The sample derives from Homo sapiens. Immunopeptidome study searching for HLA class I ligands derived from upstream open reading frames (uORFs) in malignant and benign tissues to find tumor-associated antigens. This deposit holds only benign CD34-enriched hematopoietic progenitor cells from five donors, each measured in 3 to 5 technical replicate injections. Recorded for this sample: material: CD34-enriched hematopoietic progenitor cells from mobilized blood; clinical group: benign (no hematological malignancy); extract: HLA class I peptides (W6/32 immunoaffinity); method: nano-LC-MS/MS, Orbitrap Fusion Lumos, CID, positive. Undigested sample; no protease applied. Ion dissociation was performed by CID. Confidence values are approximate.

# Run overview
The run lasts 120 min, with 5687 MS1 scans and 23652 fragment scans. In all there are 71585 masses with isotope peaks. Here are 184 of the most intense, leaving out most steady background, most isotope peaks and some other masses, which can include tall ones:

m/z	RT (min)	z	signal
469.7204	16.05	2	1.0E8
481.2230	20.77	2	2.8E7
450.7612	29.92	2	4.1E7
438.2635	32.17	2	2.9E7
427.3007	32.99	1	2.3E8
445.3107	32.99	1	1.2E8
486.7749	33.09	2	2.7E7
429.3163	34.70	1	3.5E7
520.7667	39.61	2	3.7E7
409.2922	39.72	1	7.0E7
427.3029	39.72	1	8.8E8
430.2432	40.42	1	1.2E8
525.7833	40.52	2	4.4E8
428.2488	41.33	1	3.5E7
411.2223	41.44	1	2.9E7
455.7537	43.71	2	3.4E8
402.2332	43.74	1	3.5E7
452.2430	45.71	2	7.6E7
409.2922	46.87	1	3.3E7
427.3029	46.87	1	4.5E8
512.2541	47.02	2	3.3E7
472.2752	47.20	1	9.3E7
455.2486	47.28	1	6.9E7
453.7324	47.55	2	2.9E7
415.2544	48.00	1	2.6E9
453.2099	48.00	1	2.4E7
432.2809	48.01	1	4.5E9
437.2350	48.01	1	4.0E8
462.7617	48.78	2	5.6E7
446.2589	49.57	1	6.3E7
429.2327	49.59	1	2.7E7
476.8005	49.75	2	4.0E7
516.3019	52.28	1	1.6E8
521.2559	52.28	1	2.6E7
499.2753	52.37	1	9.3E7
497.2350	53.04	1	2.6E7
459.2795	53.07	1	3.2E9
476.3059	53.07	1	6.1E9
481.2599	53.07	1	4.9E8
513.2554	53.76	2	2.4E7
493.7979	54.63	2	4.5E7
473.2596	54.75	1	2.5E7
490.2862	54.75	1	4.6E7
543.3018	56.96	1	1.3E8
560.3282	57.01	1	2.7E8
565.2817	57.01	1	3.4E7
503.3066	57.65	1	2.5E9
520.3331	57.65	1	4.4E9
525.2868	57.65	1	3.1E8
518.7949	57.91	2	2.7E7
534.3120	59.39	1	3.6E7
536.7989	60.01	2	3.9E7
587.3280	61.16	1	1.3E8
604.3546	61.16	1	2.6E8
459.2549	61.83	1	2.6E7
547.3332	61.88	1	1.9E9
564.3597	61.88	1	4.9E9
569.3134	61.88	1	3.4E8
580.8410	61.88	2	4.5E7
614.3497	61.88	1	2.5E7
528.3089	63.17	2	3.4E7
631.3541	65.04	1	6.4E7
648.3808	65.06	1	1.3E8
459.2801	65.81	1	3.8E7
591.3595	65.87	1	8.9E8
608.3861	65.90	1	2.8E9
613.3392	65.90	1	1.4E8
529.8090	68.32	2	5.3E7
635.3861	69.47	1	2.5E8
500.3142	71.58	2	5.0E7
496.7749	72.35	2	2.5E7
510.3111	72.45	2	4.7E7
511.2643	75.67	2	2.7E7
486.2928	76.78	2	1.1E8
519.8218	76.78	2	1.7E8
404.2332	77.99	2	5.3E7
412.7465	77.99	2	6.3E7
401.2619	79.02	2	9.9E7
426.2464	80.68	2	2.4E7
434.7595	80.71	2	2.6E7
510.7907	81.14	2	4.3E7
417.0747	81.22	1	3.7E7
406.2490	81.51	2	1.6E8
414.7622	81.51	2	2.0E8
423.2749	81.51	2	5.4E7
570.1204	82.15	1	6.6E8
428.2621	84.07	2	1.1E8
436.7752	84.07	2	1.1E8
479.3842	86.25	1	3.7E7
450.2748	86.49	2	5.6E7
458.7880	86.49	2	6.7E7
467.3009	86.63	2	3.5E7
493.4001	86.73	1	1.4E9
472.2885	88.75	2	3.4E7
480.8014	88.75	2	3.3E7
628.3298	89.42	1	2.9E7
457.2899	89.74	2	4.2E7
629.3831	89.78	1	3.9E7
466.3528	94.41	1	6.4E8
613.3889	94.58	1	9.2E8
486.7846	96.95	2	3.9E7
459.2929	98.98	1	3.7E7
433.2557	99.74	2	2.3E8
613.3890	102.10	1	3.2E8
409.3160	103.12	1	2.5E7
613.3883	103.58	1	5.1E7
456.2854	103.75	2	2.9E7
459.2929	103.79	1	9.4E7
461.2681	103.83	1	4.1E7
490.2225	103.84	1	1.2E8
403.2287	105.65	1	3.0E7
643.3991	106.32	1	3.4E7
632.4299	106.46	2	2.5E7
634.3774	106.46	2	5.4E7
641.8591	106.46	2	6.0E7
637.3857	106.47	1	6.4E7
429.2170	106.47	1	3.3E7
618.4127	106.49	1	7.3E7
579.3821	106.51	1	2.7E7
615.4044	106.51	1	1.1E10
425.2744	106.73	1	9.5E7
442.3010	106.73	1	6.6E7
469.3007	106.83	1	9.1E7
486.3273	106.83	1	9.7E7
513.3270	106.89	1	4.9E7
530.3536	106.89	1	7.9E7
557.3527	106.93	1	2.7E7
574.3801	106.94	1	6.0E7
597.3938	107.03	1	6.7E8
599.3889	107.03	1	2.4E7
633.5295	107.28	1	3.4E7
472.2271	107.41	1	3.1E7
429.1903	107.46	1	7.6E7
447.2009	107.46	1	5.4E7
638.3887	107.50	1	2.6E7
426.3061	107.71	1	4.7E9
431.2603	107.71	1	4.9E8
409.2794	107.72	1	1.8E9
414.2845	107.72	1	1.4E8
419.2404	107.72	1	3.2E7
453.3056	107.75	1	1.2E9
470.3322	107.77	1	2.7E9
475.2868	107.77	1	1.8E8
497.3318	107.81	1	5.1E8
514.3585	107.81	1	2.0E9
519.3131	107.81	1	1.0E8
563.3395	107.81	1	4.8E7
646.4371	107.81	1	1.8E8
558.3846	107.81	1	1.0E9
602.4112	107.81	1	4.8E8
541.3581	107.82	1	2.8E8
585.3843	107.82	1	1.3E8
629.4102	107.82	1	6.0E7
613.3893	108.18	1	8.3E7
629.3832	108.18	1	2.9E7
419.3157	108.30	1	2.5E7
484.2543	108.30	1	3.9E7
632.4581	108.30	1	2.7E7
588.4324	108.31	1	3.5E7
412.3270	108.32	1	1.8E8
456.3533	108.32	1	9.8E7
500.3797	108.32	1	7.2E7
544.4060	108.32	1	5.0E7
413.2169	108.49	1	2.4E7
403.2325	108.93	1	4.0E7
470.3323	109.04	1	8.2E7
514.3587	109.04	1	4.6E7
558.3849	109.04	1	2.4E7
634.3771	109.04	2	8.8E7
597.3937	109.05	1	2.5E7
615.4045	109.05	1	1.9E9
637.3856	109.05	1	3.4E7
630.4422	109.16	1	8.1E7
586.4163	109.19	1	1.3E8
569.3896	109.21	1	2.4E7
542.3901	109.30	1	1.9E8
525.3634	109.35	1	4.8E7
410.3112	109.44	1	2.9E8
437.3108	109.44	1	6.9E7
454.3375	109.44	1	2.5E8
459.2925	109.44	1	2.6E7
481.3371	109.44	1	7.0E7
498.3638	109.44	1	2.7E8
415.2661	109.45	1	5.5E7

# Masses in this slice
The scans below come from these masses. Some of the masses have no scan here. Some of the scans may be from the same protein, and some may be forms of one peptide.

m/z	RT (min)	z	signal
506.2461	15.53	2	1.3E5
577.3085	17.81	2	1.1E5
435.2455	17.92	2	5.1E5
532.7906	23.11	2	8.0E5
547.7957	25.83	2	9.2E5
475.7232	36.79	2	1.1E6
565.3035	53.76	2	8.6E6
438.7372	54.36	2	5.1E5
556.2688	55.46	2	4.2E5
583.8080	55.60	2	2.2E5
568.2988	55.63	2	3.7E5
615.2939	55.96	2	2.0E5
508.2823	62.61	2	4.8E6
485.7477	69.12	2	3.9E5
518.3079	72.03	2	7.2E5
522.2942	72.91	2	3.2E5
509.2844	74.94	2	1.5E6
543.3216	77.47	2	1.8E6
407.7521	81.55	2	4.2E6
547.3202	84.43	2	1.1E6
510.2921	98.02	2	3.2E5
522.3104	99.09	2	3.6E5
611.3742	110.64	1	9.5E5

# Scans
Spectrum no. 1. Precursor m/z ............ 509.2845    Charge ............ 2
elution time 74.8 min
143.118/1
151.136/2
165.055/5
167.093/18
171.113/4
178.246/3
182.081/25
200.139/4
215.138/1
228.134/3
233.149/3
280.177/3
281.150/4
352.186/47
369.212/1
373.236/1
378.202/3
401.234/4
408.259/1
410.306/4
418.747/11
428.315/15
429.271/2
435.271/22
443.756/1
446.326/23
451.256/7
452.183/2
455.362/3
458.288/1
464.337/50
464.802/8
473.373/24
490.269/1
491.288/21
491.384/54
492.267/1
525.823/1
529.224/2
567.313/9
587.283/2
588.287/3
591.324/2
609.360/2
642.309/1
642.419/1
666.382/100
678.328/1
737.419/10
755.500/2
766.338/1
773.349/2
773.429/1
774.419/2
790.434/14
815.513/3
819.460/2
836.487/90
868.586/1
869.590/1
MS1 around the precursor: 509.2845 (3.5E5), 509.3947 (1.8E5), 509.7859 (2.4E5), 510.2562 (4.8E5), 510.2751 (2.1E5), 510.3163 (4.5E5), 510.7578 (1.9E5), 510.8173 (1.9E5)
Candidate sequences:
1. NIPEIVAVY (prob. 0.99)
Ions assigned: 143.118 int VA-CO, 171.113 int VA, 182.081 y1+, 200.139 a2+, 228.134 b2+, 281.150 y2+, 352.186 y3+, 451.256 y4+, 567.313 b5+, 609.360 int PEIVAV, 666.382 b6+, 737.419 b7+, 790.434 y7+, 819.460 b8-NH3+, 836.487 b8+

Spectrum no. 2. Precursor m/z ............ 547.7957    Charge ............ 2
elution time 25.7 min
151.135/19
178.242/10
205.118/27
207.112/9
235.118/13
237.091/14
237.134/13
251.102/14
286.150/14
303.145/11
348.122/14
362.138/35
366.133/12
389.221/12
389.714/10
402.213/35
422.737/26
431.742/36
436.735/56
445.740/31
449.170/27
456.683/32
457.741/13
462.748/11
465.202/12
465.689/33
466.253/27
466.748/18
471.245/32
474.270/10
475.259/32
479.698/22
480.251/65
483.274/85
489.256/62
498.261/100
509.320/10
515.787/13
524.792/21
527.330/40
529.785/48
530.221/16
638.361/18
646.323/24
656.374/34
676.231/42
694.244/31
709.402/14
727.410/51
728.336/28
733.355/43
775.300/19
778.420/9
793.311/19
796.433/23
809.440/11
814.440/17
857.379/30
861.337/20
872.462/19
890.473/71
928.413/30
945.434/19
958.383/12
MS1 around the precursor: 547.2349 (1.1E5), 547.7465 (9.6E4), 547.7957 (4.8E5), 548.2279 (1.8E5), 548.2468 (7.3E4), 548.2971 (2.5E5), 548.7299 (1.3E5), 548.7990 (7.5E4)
Candidate sequences:
1. ERLKEAYSV (prob. 0.99)
Ions assigned: 205.118 y2+, 286.150 b2+, 436.735 b7-H2O++, 445.740 b7++, 474.270 y8-H2O++, 480.251 b8-H2O++, 483.274 y8++, 489.256 b8++, 509.320 b4-H2O+, 527.330 b4+, 638.361 b5-H2O+, 656.374 b5+, 709.402 b6-H2O+, 727.410 b6+, 809.440 y7+, 872.462 b7-H2O+, 890.473 b7+
Apparently also in the isolation window: HPNDDDVHF, 2+, precursor 548.23. Ions: 235.118 b2+, 303.145 y2+, 402.213 y3+, 694.244 b6+, 793.311 b7+, 861.337 y7+, 958.383 y8+

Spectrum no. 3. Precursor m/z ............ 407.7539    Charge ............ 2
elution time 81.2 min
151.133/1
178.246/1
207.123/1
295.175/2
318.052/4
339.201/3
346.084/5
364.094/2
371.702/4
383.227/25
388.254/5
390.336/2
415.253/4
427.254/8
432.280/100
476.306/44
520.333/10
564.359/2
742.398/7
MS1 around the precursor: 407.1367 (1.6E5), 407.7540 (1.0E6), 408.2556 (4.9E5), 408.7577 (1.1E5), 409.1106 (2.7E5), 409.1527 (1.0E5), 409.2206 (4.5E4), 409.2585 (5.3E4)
Candidate sequences: not identified

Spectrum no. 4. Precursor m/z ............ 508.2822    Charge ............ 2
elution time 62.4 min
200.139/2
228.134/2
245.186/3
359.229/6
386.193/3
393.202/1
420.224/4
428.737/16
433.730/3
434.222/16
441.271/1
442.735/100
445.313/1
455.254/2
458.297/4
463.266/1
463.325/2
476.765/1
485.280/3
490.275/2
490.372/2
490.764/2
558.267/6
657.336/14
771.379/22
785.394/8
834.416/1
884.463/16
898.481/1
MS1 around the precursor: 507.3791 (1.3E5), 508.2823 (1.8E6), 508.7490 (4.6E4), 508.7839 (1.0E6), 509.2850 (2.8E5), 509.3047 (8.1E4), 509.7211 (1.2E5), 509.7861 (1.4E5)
Candidate sequences:
1. SHSFVVNIL (prob. 0.99)
Ions assigned: 200.139 int NI-CO, 228.134 int NI, 245.186 y2+, 359.229 y3+, 386.193 b7++, 433.730 b8-H2O++, 434.222 b8-NH3++, 441.271 y4-NH3+, 442.735 b8++, 458.297 y4+, 558.267 b5+, 657.336 b6+, 771.379 b7+, 884.463 b8+

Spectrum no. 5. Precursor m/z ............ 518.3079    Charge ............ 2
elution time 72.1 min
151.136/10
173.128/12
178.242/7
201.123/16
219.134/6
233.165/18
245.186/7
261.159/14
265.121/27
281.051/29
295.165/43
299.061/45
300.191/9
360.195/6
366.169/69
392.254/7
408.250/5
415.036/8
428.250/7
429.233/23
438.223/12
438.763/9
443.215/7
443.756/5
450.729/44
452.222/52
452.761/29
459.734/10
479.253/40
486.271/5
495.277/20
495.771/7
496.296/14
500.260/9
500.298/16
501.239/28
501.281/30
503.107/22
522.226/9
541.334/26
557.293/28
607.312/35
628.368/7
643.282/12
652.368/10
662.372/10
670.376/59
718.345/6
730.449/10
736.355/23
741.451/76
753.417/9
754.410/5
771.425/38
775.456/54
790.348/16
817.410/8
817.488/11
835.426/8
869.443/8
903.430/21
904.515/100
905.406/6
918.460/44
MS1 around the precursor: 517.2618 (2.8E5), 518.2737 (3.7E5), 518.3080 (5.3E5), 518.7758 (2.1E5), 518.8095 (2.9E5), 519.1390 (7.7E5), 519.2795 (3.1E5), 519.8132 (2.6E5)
Candidate sequences:
1. FLLKDLSSL (prob. 0.90)
Ions assigned: 201.123 y2-H2O+, 219.134 y2+, 233.165 a2+, 261.159 b2+, 443.756 b8-H2O++, 452.761 b8++, 662.372 y6+, 730.449 b6+, 775.456 y7+, 817.488 b7+, 904.515 b8+
Apparently also in the isolation window: KALDLSLYL, 2+, precursor 518.31. Ions: 295.165 y2+, 408.250 y3+, 428.250 b4+, 541.334 b5+, 628.368 b6+, 741.451 b7+

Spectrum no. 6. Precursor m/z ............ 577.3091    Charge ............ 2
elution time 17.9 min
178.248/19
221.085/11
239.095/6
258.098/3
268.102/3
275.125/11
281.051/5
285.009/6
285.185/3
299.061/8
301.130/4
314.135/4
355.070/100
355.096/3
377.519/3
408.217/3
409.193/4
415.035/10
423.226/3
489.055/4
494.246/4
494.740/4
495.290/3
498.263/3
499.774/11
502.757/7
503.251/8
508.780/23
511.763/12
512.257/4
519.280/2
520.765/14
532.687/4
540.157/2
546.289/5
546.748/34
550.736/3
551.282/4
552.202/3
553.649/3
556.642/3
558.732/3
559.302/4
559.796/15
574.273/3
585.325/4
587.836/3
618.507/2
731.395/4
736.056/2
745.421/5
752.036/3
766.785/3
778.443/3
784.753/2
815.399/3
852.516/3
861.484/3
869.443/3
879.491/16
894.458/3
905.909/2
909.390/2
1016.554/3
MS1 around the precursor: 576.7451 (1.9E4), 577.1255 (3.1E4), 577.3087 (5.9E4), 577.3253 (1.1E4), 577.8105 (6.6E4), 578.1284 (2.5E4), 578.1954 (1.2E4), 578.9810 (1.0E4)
Candidate sequences:
1. HHTKVQYQL (prob. 0.99)
Ions assigned: 275.125 b2+, 423.226 y3+, 499.774 y8-H2O++, 502.757 b8-H2O++, 503.251 b8-NH3++, 508.780 y8++, 511.763 b8++, 551.282 y4+, 585.325 b5-H2O+, 731.395 b6+, 778.443 y6+, 861.484 y7-H2O+, 879.491 y7+, 894.458 b7+, 1016.554 y8+

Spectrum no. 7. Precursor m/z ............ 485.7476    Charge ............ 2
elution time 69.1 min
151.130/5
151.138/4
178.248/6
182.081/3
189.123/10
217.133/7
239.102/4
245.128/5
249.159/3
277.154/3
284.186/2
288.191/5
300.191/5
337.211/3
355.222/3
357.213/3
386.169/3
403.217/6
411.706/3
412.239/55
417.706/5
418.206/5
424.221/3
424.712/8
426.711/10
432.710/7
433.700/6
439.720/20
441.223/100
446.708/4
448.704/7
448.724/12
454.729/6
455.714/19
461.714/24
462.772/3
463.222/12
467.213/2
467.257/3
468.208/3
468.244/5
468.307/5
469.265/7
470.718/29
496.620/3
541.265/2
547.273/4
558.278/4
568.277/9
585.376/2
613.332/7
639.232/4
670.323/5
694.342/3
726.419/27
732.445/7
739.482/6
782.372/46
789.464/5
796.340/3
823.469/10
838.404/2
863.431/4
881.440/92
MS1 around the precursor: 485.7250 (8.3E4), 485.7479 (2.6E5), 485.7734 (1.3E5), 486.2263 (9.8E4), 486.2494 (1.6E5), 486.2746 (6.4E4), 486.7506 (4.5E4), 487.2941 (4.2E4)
Candidate sequences:
1. YLFGSDVVA (prob. 0.99)
Ions assigned: 189.123 y2+, 249.159 a2+, 277.154 b2+, 288.191 y3+, 403.217 y4+, 424.221 b3+, 547.273 y6+, 568.277 b5+, 694.342 y7+, 782.372 b7+, 863.431 b8-H2O+, 881.440 b8+

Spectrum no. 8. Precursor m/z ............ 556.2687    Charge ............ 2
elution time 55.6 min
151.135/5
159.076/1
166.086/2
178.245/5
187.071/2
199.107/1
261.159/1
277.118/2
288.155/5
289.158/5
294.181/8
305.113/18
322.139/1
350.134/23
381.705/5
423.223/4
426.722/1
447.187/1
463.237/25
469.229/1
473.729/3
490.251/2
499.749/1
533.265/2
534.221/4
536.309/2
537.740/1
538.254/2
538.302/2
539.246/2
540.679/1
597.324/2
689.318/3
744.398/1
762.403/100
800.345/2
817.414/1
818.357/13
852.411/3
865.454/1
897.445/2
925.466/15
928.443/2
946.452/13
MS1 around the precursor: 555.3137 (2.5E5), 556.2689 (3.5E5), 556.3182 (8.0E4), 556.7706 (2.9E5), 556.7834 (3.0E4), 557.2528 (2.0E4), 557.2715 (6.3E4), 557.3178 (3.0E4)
Candidate sequences:
1. DAYPEIEKF (prob. 0.99)
Ions assigned: 159.076 a2+, 166.086 y1+, 187.071 b2+, 294.181 y2+, 322.139 a3+, 350.134 b3+, 381.705 y6++, 423.223 y3+, 447.187 b4+, 463.237 y7++, 469.229 int PEIE, 473.729 b8++, 536.309 y4+, 597.324 int PEIEK, 689.318 b6+, 744.398 y6-H2O+, 762.403 y6+, 800.345 b7-H2O+, 818.357 b7+, 925.466 y7+, 928.443 b8-H2O+, 946.452 b8+

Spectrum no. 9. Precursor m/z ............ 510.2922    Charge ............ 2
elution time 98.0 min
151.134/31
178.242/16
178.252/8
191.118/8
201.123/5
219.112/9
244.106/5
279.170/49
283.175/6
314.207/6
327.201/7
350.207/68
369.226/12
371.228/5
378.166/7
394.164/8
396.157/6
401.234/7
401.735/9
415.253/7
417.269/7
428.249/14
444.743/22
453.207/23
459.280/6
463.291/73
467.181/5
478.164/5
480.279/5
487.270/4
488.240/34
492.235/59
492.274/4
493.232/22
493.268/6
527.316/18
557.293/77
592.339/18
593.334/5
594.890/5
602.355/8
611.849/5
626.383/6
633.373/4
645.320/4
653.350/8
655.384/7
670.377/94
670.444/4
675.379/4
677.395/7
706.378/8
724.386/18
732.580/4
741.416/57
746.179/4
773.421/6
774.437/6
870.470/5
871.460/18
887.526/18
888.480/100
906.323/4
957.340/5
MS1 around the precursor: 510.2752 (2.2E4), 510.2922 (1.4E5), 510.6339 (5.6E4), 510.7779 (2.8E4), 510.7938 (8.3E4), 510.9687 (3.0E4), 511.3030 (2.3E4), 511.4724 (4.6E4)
Candidate sequences:
1. SLLNEIAFL (prob. 0.99)
Ions assigned: 191.118 int AF-CO, 201.123 b2+, 219.112 int AF, 279.170 y2+, 314.207 b3+, 350.207 y3+, 428.249 b4+, 463.291 y4+, 557.293 b5+, 592.339 y5+, 653.350 b6-NH3+, 670.377 b6+, 706.378 y6+, 724.386 b7-NH3+, 741.416 b7+, 870.470 b8-H2O+, 871.460 b8-NH3+, 888.480 b8+
Apparently also in the isolation window: VLLFETALL, 2+, precursor 509.81. Ions: 417.269 y4+, 602.355 b5+, 774.437 b7+, 887.526 b8+

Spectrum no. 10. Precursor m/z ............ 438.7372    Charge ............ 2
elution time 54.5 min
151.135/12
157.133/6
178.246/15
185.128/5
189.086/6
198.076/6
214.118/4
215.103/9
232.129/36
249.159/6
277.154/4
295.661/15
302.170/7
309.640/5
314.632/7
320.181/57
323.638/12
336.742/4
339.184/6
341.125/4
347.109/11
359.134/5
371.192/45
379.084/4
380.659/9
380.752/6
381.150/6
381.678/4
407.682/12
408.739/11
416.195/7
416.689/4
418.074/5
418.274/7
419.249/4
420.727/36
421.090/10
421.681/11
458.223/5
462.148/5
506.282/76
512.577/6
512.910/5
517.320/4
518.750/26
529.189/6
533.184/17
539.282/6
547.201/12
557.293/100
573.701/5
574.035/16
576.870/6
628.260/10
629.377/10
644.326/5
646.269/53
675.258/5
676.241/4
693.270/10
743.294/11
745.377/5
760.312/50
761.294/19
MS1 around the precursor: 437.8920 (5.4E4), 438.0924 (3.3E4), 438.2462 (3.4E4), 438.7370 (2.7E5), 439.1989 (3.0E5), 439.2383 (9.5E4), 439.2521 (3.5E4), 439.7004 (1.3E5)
Candidate sequences:
1. GLAESVSTL (prob. 0.95)
Ions assigned: 302.170 y3-H2O+, 320.181 y3+, 371.192 b4+, 419.249 y4+, 458.223 b5+, 506.282 y5+, 539.282 b6-H2O+, 557.293 b6+, 644.326 b7+, 745.377 b8+

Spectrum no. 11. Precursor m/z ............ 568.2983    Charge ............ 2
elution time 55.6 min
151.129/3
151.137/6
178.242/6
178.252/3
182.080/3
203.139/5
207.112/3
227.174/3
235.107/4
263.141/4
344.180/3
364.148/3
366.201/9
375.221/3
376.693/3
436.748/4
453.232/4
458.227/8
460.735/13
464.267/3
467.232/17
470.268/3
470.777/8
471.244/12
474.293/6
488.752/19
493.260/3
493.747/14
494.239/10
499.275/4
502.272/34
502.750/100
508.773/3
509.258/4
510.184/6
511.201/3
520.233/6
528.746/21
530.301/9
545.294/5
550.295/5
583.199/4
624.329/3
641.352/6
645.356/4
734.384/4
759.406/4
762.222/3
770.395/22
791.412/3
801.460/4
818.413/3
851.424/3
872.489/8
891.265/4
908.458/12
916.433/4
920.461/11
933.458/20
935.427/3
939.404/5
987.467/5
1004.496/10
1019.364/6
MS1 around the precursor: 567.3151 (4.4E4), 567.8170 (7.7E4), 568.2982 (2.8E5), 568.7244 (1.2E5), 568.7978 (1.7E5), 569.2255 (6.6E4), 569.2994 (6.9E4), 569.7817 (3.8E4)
Candidate sequences:
1. QRVWAEYAL (prob. 0.99)
Ions assigned: 203.139 y2+, 207.112 int YA-CO, 235.107 int YA, 364.148 int AEY, 366.201 y3+, 376.693 b6-H2O++, 458.227 b7-H2O++, 467.232 b7++, 493.747 b8-H2O++, 494.239 b8-NH3++, 502.750 b8++, 624.329 b5-NH3+, 641.352 b5+, 770.395 b6+, 851.424 y7+, 916.433 b7-NH3+, 933.458 b7+, 987.467 b8-NH3+, 1004.496 b8+

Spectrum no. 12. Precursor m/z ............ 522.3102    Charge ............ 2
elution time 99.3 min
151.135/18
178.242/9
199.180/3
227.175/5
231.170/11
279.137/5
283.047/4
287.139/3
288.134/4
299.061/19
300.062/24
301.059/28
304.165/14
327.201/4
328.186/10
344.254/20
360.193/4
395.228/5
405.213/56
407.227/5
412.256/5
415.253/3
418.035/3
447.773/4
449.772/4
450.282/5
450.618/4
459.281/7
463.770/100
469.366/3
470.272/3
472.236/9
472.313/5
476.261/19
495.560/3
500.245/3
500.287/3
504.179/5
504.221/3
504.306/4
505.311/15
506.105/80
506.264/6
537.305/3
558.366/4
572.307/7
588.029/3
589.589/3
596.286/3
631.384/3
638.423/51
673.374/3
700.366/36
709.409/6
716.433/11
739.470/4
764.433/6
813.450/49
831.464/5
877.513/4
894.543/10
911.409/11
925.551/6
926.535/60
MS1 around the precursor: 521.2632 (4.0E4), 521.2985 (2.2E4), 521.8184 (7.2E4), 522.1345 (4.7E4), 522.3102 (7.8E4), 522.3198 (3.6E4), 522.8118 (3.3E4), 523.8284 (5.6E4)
Candidate sequences:
1. IVDPFQILV (prob. 0.99)
Ions assigned: 231.170 y2+, 328.186 b3+, 344.254 y3+, 407.227 b4-H2O+, 472.313 y4+, 572.307 b5+, 700.366 b6+, 716.433 y6+, 813.450 b7+, 831.464 y7+, 926.535 b8+
Apparently also in the isolation window: ILNALLTWV, 2+, precursor 521.82. Ions: 227.175 b2+, 304.165 y2+, 405.213 y3+, 412.256 b4+, 631.384 y5+, 638.423 b6+, 739.470 b7+, 925.551 b8+

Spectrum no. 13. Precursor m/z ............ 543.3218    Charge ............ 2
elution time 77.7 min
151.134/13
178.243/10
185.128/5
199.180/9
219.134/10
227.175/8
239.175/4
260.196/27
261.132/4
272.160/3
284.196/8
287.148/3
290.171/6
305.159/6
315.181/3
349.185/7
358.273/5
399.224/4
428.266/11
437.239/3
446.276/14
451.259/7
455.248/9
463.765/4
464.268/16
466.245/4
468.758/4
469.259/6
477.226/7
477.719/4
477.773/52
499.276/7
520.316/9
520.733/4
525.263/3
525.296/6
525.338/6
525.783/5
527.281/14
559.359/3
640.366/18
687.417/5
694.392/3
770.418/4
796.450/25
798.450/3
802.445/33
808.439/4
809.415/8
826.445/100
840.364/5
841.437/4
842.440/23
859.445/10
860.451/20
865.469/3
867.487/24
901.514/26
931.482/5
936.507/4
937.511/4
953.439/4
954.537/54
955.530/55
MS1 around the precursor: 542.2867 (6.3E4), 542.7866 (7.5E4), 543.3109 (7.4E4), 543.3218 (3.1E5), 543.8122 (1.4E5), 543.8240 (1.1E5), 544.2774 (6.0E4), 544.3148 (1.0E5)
Candidate sequences:
1. ALVDQLWKL (prob. 0.99)
Ions assigned: 185.128 b2+, 260.196 y2+, 284.196 b3+, 315.181 int WK, 399.224 b4+, 428.266 y3-H2O+, 446.276 y3+, 451.259 y7++, 469.259 b8-NH3++, 477.773 b8++, 527.281 b5+, 559.359 y4+, 640.366 b6+, 687.417 y5+, 798.450 a7+, 802.445 y6+, 808.439 b7-H2O+, 809.415 b7-NH3+, 826.445 b7+, 901.514 y7+, 937.511 b8-NH3+, 954.537 b8+

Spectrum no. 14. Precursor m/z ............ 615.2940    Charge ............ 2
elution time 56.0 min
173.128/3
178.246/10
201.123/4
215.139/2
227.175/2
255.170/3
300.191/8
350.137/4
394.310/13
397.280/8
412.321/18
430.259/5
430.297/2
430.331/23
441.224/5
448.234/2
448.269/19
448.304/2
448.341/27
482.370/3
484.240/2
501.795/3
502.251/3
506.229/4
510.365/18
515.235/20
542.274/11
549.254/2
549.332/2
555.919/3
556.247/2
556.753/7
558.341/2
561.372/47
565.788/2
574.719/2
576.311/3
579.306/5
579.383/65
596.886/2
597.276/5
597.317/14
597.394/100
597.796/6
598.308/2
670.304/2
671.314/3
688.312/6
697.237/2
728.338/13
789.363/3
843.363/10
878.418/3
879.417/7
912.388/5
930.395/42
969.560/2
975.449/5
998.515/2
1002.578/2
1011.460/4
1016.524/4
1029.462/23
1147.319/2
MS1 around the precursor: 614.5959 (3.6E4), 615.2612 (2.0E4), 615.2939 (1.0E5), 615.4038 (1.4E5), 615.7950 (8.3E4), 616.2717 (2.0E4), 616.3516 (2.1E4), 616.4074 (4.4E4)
Candidate sequences:
1. SLVSDGETWHV (prob. 0.99)
Ions assigned: 173.128 a2+, 201.123 b2+, 300.191 b3+, 441.224 y3+, 484.240 b5-H2O+, 502.251 b5+, 506.229 y9-H2O++, 515.235 y9++, 542.274 y4+, 556.753 b10++, 670.304 b7-H2O+, 671.314 y5+, 688.312 b7+, 728.338 y6+, 789.363 b8+, 843.363 y7+, 912.388 y8-H2O+, 930.395 y8+, 975.449 b9+, 1011.460 y9-H2O+, 1029.462 y9+

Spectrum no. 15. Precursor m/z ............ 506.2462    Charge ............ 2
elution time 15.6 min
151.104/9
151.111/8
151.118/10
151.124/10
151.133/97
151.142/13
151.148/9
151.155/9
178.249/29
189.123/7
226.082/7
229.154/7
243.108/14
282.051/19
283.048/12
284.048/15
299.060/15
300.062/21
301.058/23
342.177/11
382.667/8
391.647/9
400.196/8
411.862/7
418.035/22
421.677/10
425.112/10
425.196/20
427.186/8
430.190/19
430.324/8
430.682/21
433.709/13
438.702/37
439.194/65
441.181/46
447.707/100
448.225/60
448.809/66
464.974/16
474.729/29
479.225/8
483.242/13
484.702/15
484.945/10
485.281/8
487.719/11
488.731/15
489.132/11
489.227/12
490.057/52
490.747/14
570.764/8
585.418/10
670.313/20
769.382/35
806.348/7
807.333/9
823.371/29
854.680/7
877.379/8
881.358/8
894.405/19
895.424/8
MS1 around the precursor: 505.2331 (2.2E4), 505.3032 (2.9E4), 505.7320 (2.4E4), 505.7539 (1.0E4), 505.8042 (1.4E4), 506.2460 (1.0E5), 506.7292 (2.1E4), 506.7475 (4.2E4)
Candidate sequences:
1. NQVTHDQAV (prob. 0.99)
Ions assigned: 189.123 y2+, 226.082 b2-NH3+, 243.108 b2+, 342.177 b3+, 438.702 b8-H2O++, 439.194 b8-NH3++, 447.707 b8++, 670.313 y6+, 769.382 y7+, 806.348 b7-NH3+, 823.371 b7+, 877.379 b8-NH3+, 894.405 b8+

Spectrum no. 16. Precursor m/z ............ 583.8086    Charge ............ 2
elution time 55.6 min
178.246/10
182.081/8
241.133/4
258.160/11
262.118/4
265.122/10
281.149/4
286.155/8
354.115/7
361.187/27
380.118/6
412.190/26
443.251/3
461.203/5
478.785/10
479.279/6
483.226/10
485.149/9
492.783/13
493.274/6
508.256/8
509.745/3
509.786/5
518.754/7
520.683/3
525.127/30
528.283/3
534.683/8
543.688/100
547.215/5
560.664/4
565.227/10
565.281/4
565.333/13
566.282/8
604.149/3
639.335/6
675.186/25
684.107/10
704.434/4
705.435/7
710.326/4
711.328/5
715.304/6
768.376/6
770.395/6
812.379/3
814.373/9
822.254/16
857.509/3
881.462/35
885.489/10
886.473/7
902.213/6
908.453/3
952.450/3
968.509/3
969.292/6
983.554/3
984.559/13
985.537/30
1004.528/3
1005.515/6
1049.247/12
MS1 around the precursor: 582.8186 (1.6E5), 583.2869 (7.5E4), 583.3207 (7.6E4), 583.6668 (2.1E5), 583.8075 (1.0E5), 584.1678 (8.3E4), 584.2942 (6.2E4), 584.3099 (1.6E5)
Candidate sequences:
1. WVLETKEVY (prob. 0.99)
Ions assigned: 182.081 y1+, 258.160 a2+, 281.149 y2+, 286.155 b2+, 493.274 b8++, 528.283 b4+, 639.335 y5+, 768.376 y6+, 881.462 y7+, 886.473 b7+, 968.509 b8-NH3+, 985.537 b8+

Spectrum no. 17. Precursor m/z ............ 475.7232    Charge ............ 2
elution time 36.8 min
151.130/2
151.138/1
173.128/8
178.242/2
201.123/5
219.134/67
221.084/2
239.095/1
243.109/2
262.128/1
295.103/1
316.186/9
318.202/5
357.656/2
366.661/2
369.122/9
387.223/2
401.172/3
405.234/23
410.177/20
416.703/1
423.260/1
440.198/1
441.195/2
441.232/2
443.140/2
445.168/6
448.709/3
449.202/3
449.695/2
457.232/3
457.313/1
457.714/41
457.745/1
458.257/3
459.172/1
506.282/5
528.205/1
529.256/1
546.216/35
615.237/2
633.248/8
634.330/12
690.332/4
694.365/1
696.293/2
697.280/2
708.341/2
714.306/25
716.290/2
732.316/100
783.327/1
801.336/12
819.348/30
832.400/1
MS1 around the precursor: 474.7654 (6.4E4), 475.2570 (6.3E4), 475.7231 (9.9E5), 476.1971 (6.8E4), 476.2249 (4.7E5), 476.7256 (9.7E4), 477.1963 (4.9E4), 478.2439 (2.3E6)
Candidate sequences:
1. NQSDTSVSL (prob. 0.99)
Ions assigned: 201.123 y2-H2O+, 219.134 y2+, 243.109 b2+, 318.202 y3+, 387.223 y4-H2O+, 405.234 y4+, 445.168 b4+, 506.282 y5+, 528.205 b5-H2O+, 546.216 b5+, 615.237 b6-H2O+, 633.248 b6+, 690.332 y7-H2O+, 708.341 y7+, 714.306 b7-H2O+, 732.316 b7+, 801.336 b8-H2O+, 819.348 b8+

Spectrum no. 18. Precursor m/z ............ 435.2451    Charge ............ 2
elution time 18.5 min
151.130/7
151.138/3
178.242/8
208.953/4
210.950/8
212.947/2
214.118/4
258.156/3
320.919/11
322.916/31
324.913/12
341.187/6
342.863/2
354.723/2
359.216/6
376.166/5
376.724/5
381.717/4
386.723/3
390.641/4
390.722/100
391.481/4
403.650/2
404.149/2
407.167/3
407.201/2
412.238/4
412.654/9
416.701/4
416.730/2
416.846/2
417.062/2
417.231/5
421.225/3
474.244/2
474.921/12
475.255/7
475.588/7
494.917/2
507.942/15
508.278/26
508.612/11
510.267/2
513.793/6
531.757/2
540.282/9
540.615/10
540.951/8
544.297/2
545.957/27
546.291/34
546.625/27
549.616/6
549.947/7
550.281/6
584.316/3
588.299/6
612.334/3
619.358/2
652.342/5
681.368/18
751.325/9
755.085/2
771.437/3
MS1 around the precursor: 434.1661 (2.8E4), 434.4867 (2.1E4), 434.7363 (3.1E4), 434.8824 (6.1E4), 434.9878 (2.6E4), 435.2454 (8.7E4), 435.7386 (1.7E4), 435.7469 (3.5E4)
Candidate sequences:
1. TRPAASPAV (prob. 0.90)
Ions assigned: 258.156 b2+, 341.187 b7++, 584.316 b6+, 612.334 y7+, 681.368 b7+

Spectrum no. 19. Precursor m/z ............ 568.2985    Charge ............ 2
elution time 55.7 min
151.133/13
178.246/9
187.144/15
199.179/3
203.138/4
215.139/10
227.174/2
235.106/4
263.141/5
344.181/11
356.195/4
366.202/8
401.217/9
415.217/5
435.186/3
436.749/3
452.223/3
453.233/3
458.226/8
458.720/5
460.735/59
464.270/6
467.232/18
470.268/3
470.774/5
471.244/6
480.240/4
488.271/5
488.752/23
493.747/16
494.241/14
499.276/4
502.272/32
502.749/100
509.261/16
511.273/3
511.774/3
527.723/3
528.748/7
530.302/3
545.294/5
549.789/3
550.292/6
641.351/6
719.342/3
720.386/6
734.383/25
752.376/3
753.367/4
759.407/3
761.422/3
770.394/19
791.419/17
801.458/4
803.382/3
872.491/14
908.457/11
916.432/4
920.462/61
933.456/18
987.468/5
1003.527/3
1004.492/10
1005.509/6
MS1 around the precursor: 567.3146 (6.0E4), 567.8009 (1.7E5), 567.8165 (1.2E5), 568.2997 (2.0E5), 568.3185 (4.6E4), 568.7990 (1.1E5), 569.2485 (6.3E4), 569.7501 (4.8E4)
The same precursor as scan 11 and at about the same time. The peaks in common include scan 11's b5+, b6+, b7+, b7++, b8+, b8++, y2+ and y3+.
Candidate sequences:
1. QRVWAEYAL (prob. 0.95)
Ions assigned: 203.138 y2+, 366.202 y3+, 435.186 int AEYA, 458.226 b7-H2O++, 458.720 b7-NH3++, 467.232 b7++, 493.747 b8-H2O++, 494.241 b8-NH3++, 502.749 b8++, 641.351 b5+, 753.367 b6-NH3+, 770.394 b6+, 916.432 b7-NH3+, 933.456 b7+, 987.468 b8-NH3+, 1004.492 b8+

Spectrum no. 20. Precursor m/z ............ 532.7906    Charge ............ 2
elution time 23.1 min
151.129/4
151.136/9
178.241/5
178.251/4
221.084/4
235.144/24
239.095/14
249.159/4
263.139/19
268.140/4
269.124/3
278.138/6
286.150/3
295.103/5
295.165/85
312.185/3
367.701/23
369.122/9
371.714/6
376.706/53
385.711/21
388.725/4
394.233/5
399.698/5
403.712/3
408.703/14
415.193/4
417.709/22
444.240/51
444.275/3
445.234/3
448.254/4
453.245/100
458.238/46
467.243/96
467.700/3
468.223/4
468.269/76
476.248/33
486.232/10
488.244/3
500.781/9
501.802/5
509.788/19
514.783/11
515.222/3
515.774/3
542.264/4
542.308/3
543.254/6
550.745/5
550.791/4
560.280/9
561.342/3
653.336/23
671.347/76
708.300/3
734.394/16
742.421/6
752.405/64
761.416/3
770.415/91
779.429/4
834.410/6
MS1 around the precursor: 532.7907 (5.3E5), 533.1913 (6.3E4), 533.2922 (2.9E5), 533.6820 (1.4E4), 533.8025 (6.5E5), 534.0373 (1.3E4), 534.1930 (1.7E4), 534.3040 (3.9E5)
Candidate sequences:
1. EREAGKVYL (prob. 0.99)
Ions assigned: 235.144 int VY-CO, 263.139 int VY, 268.140 b2-H2O+, 269.124 b2-NH3+, 286.150 b2+, 295.165 y2+, 376.706 b7-H2O++, 385.711 b7++, 394.233 y3+, 415.193 b3+, 448.254 int GKVY, 458.238 b8-H2O++, 467.243 b8++, 468.223 b4-H2O+, 468.269 y8++, 486.232 b4+, 543.254 b5+, 653.336 b6-H2O+, 671.347 b6+, 742.421 a7+, 752.405 b7-H2O+, 761.416 y7-H2O+, 770.415 b7+, 779.429 y7+

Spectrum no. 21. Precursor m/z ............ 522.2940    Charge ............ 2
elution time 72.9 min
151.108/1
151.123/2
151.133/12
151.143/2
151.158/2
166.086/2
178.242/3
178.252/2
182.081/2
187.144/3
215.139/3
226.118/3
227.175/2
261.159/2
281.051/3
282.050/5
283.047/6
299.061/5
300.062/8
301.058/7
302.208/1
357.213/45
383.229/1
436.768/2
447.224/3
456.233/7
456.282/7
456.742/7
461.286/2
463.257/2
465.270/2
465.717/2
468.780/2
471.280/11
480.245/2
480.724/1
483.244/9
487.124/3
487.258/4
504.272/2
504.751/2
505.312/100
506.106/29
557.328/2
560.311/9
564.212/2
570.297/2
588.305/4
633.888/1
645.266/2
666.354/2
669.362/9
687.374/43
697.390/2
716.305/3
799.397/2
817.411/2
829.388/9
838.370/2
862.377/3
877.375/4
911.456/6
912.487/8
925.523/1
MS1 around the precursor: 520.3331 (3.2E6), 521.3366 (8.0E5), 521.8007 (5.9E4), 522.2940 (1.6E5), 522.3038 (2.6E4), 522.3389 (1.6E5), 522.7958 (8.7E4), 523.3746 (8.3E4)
Candidate sequences:
1. IIMETVPQL (prob. 0.99)
Ions assigned: 227.175 b2+, 357.213 y3+, 456.282 y4+, 487.258 b4+, 557.328 y5+, 560.311 a5+, 570.297 b5-H2O+, 588.305 b5+, 669.362 b6-H2O+, 687.374 b6+, 799.397 y7-H2O+, 817.411 y7+, 912.487 b8+

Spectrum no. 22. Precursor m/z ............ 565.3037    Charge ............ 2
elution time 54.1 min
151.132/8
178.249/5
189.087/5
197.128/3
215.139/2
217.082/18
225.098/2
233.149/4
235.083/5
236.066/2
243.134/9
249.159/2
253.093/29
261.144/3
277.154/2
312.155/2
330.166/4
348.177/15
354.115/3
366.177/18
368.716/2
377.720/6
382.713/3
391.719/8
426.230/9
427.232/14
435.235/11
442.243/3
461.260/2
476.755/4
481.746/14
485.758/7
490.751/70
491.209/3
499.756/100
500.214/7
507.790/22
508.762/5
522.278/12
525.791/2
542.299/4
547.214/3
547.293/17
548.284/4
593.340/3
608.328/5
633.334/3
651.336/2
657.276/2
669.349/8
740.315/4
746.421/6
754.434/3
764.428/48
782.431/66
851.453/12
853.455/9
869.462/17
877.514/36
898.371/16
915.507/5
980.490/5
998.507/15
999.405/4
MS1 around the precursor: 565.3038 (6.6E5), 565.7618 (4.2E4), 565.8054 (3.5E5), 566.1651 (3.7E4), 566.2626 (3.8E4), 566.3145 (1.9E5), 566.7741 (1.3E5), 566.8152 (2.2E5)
Candidate sequences:
1. DHIRFISEL (prob. 0.99)
Ions assigned: 189.087 int SE-CO, 217.082 int SE, 225.098 a2+, 235.083 b2-H2O+, 243.134 y2-H2O+, 253.093 b2+, 261.144 y2+, 330.166 y3-H2O+, 348.177 y3+, 366.177 b3+, 391.719 b6++, 426.230 b7-H2O++, 435.235 b7++, 461.260 y4+, 490.751 b8-H2O++, 499.756 b8++, 507.790 y8++, 522.278 b4+, 608.328 y5+, 651.336 b5-H2O+, 669.349 b5+, 746.421 y6-H2O+, 754.434 a6+, 764.428 y6+, 782.431 b6+, 851.453 b7-H2O+, 869.462 b7+, 877.514 y7+, 980.490 b8-H2O+, 998.507 b8+

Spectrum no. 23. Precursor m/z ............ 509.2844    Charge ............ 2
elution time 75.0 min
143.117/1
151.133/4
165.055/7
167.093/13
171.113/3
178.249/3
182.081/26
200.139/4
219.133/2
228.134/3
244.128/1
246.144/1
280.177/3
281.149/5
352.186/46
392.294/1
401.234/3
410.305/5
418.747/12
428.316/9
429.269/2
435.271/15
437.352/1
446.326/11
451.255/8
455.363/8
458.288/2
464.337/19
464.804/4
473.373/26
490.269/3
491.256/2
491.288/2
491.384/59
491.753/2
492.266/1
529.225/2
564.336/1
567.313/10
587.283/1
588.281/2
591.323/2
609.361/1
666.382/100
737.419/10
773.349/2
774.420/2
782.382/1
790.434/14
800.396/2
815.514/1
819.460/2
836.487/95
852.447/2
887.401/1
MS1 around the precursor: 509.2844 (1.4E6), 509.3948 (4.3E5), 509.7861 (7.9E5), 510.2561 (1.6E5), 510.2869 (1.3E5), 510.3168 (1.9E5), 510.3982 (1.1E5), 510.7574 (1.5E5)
Same precursor as scan 1 and at about the same time. The peaks in common include scan 1's b6+, b7+, b8+, y1+, y2+, y3+, y4+ and y7+.
Candidate sequences:
1. NIPEIVAVY (prob. 0.99)
Ions assigned: 143.117 int VA-CO, 171.113 int VA, 182.081 y1+, 200.139 a2+, 228.134 b2+, 281.149 y2+, 352.186 y3+, 451.255 y4+, 564.336 y5+, 567.313 b5+, 609.361 int PEIVAV, 666.382 b6+, 737.419 b7+, 790.434 y7+, 819.460 b8-NH3+, 836.487 b8+

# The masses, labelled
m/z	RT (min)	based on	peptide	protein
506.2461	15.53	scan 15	NQVTHDQAV	USP9X (or a close relative)
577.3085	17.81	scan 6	HHTKVQYQL	ABCA2
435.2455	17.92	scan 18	TRPAASPAV	CLASRP
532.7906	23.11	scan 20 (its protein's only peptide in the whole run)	EREAGKVYL	CBFB (rests on one peptide)
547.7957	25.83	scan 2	ERLKEAYSV	PRPF8
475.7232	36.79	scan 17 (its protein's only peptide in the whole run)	NQSDTSVSL	CEP43 (rests on one peptide)
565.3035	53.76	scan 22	DHIRFISEL	CYFIP2
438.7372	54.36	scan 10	GLAESVSTL	IST1
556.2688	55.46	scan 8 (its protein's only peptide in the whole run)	DAYPEIEKF	PTTG1 (or a close relative) (rests on one peptide)
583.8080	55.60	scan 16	WVLETKEVY	WDR43
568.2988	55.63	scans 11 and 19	QRVWAEYAL	PRPF8
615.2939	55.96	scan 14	SLVSDGETWHV	PHGDH
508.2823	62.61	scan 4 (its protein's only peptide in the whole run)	SHSFVVNIL	SQLE (rests on one peptide)
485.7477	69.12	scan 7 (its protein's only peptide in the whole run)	YLFGSDVVA	PPP4C (rests on one peptide)
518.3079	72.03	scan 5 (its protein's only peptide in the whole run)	FLLKDLSSL	SKAP1 (rests on one peptide)
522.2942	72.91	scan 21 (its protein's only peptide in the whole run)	IIMETVPQL	DOCK7 (rests on one peptide)
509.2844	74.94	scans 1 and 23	NIPEIVAVY	CXorf38
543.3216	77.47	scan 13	ALVDQLWKL	TAF2
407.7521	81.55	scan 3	unknown	-
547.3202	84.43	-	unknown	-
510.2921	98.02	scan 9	SLLNEIAFL	MGA
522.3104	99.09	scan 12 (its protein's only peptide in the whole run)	IVDPFQILV	TPRKB (rests on one peptide)
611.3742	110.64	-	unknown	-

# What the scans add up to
- Scans 2, 11 and 19: 2 peptides of Pre-mRNA-processing-splicing factor 8 (PRPF8, Q6P2Q9). These scans cover residues 844-852 and 1383-1391 of its 2335 residues.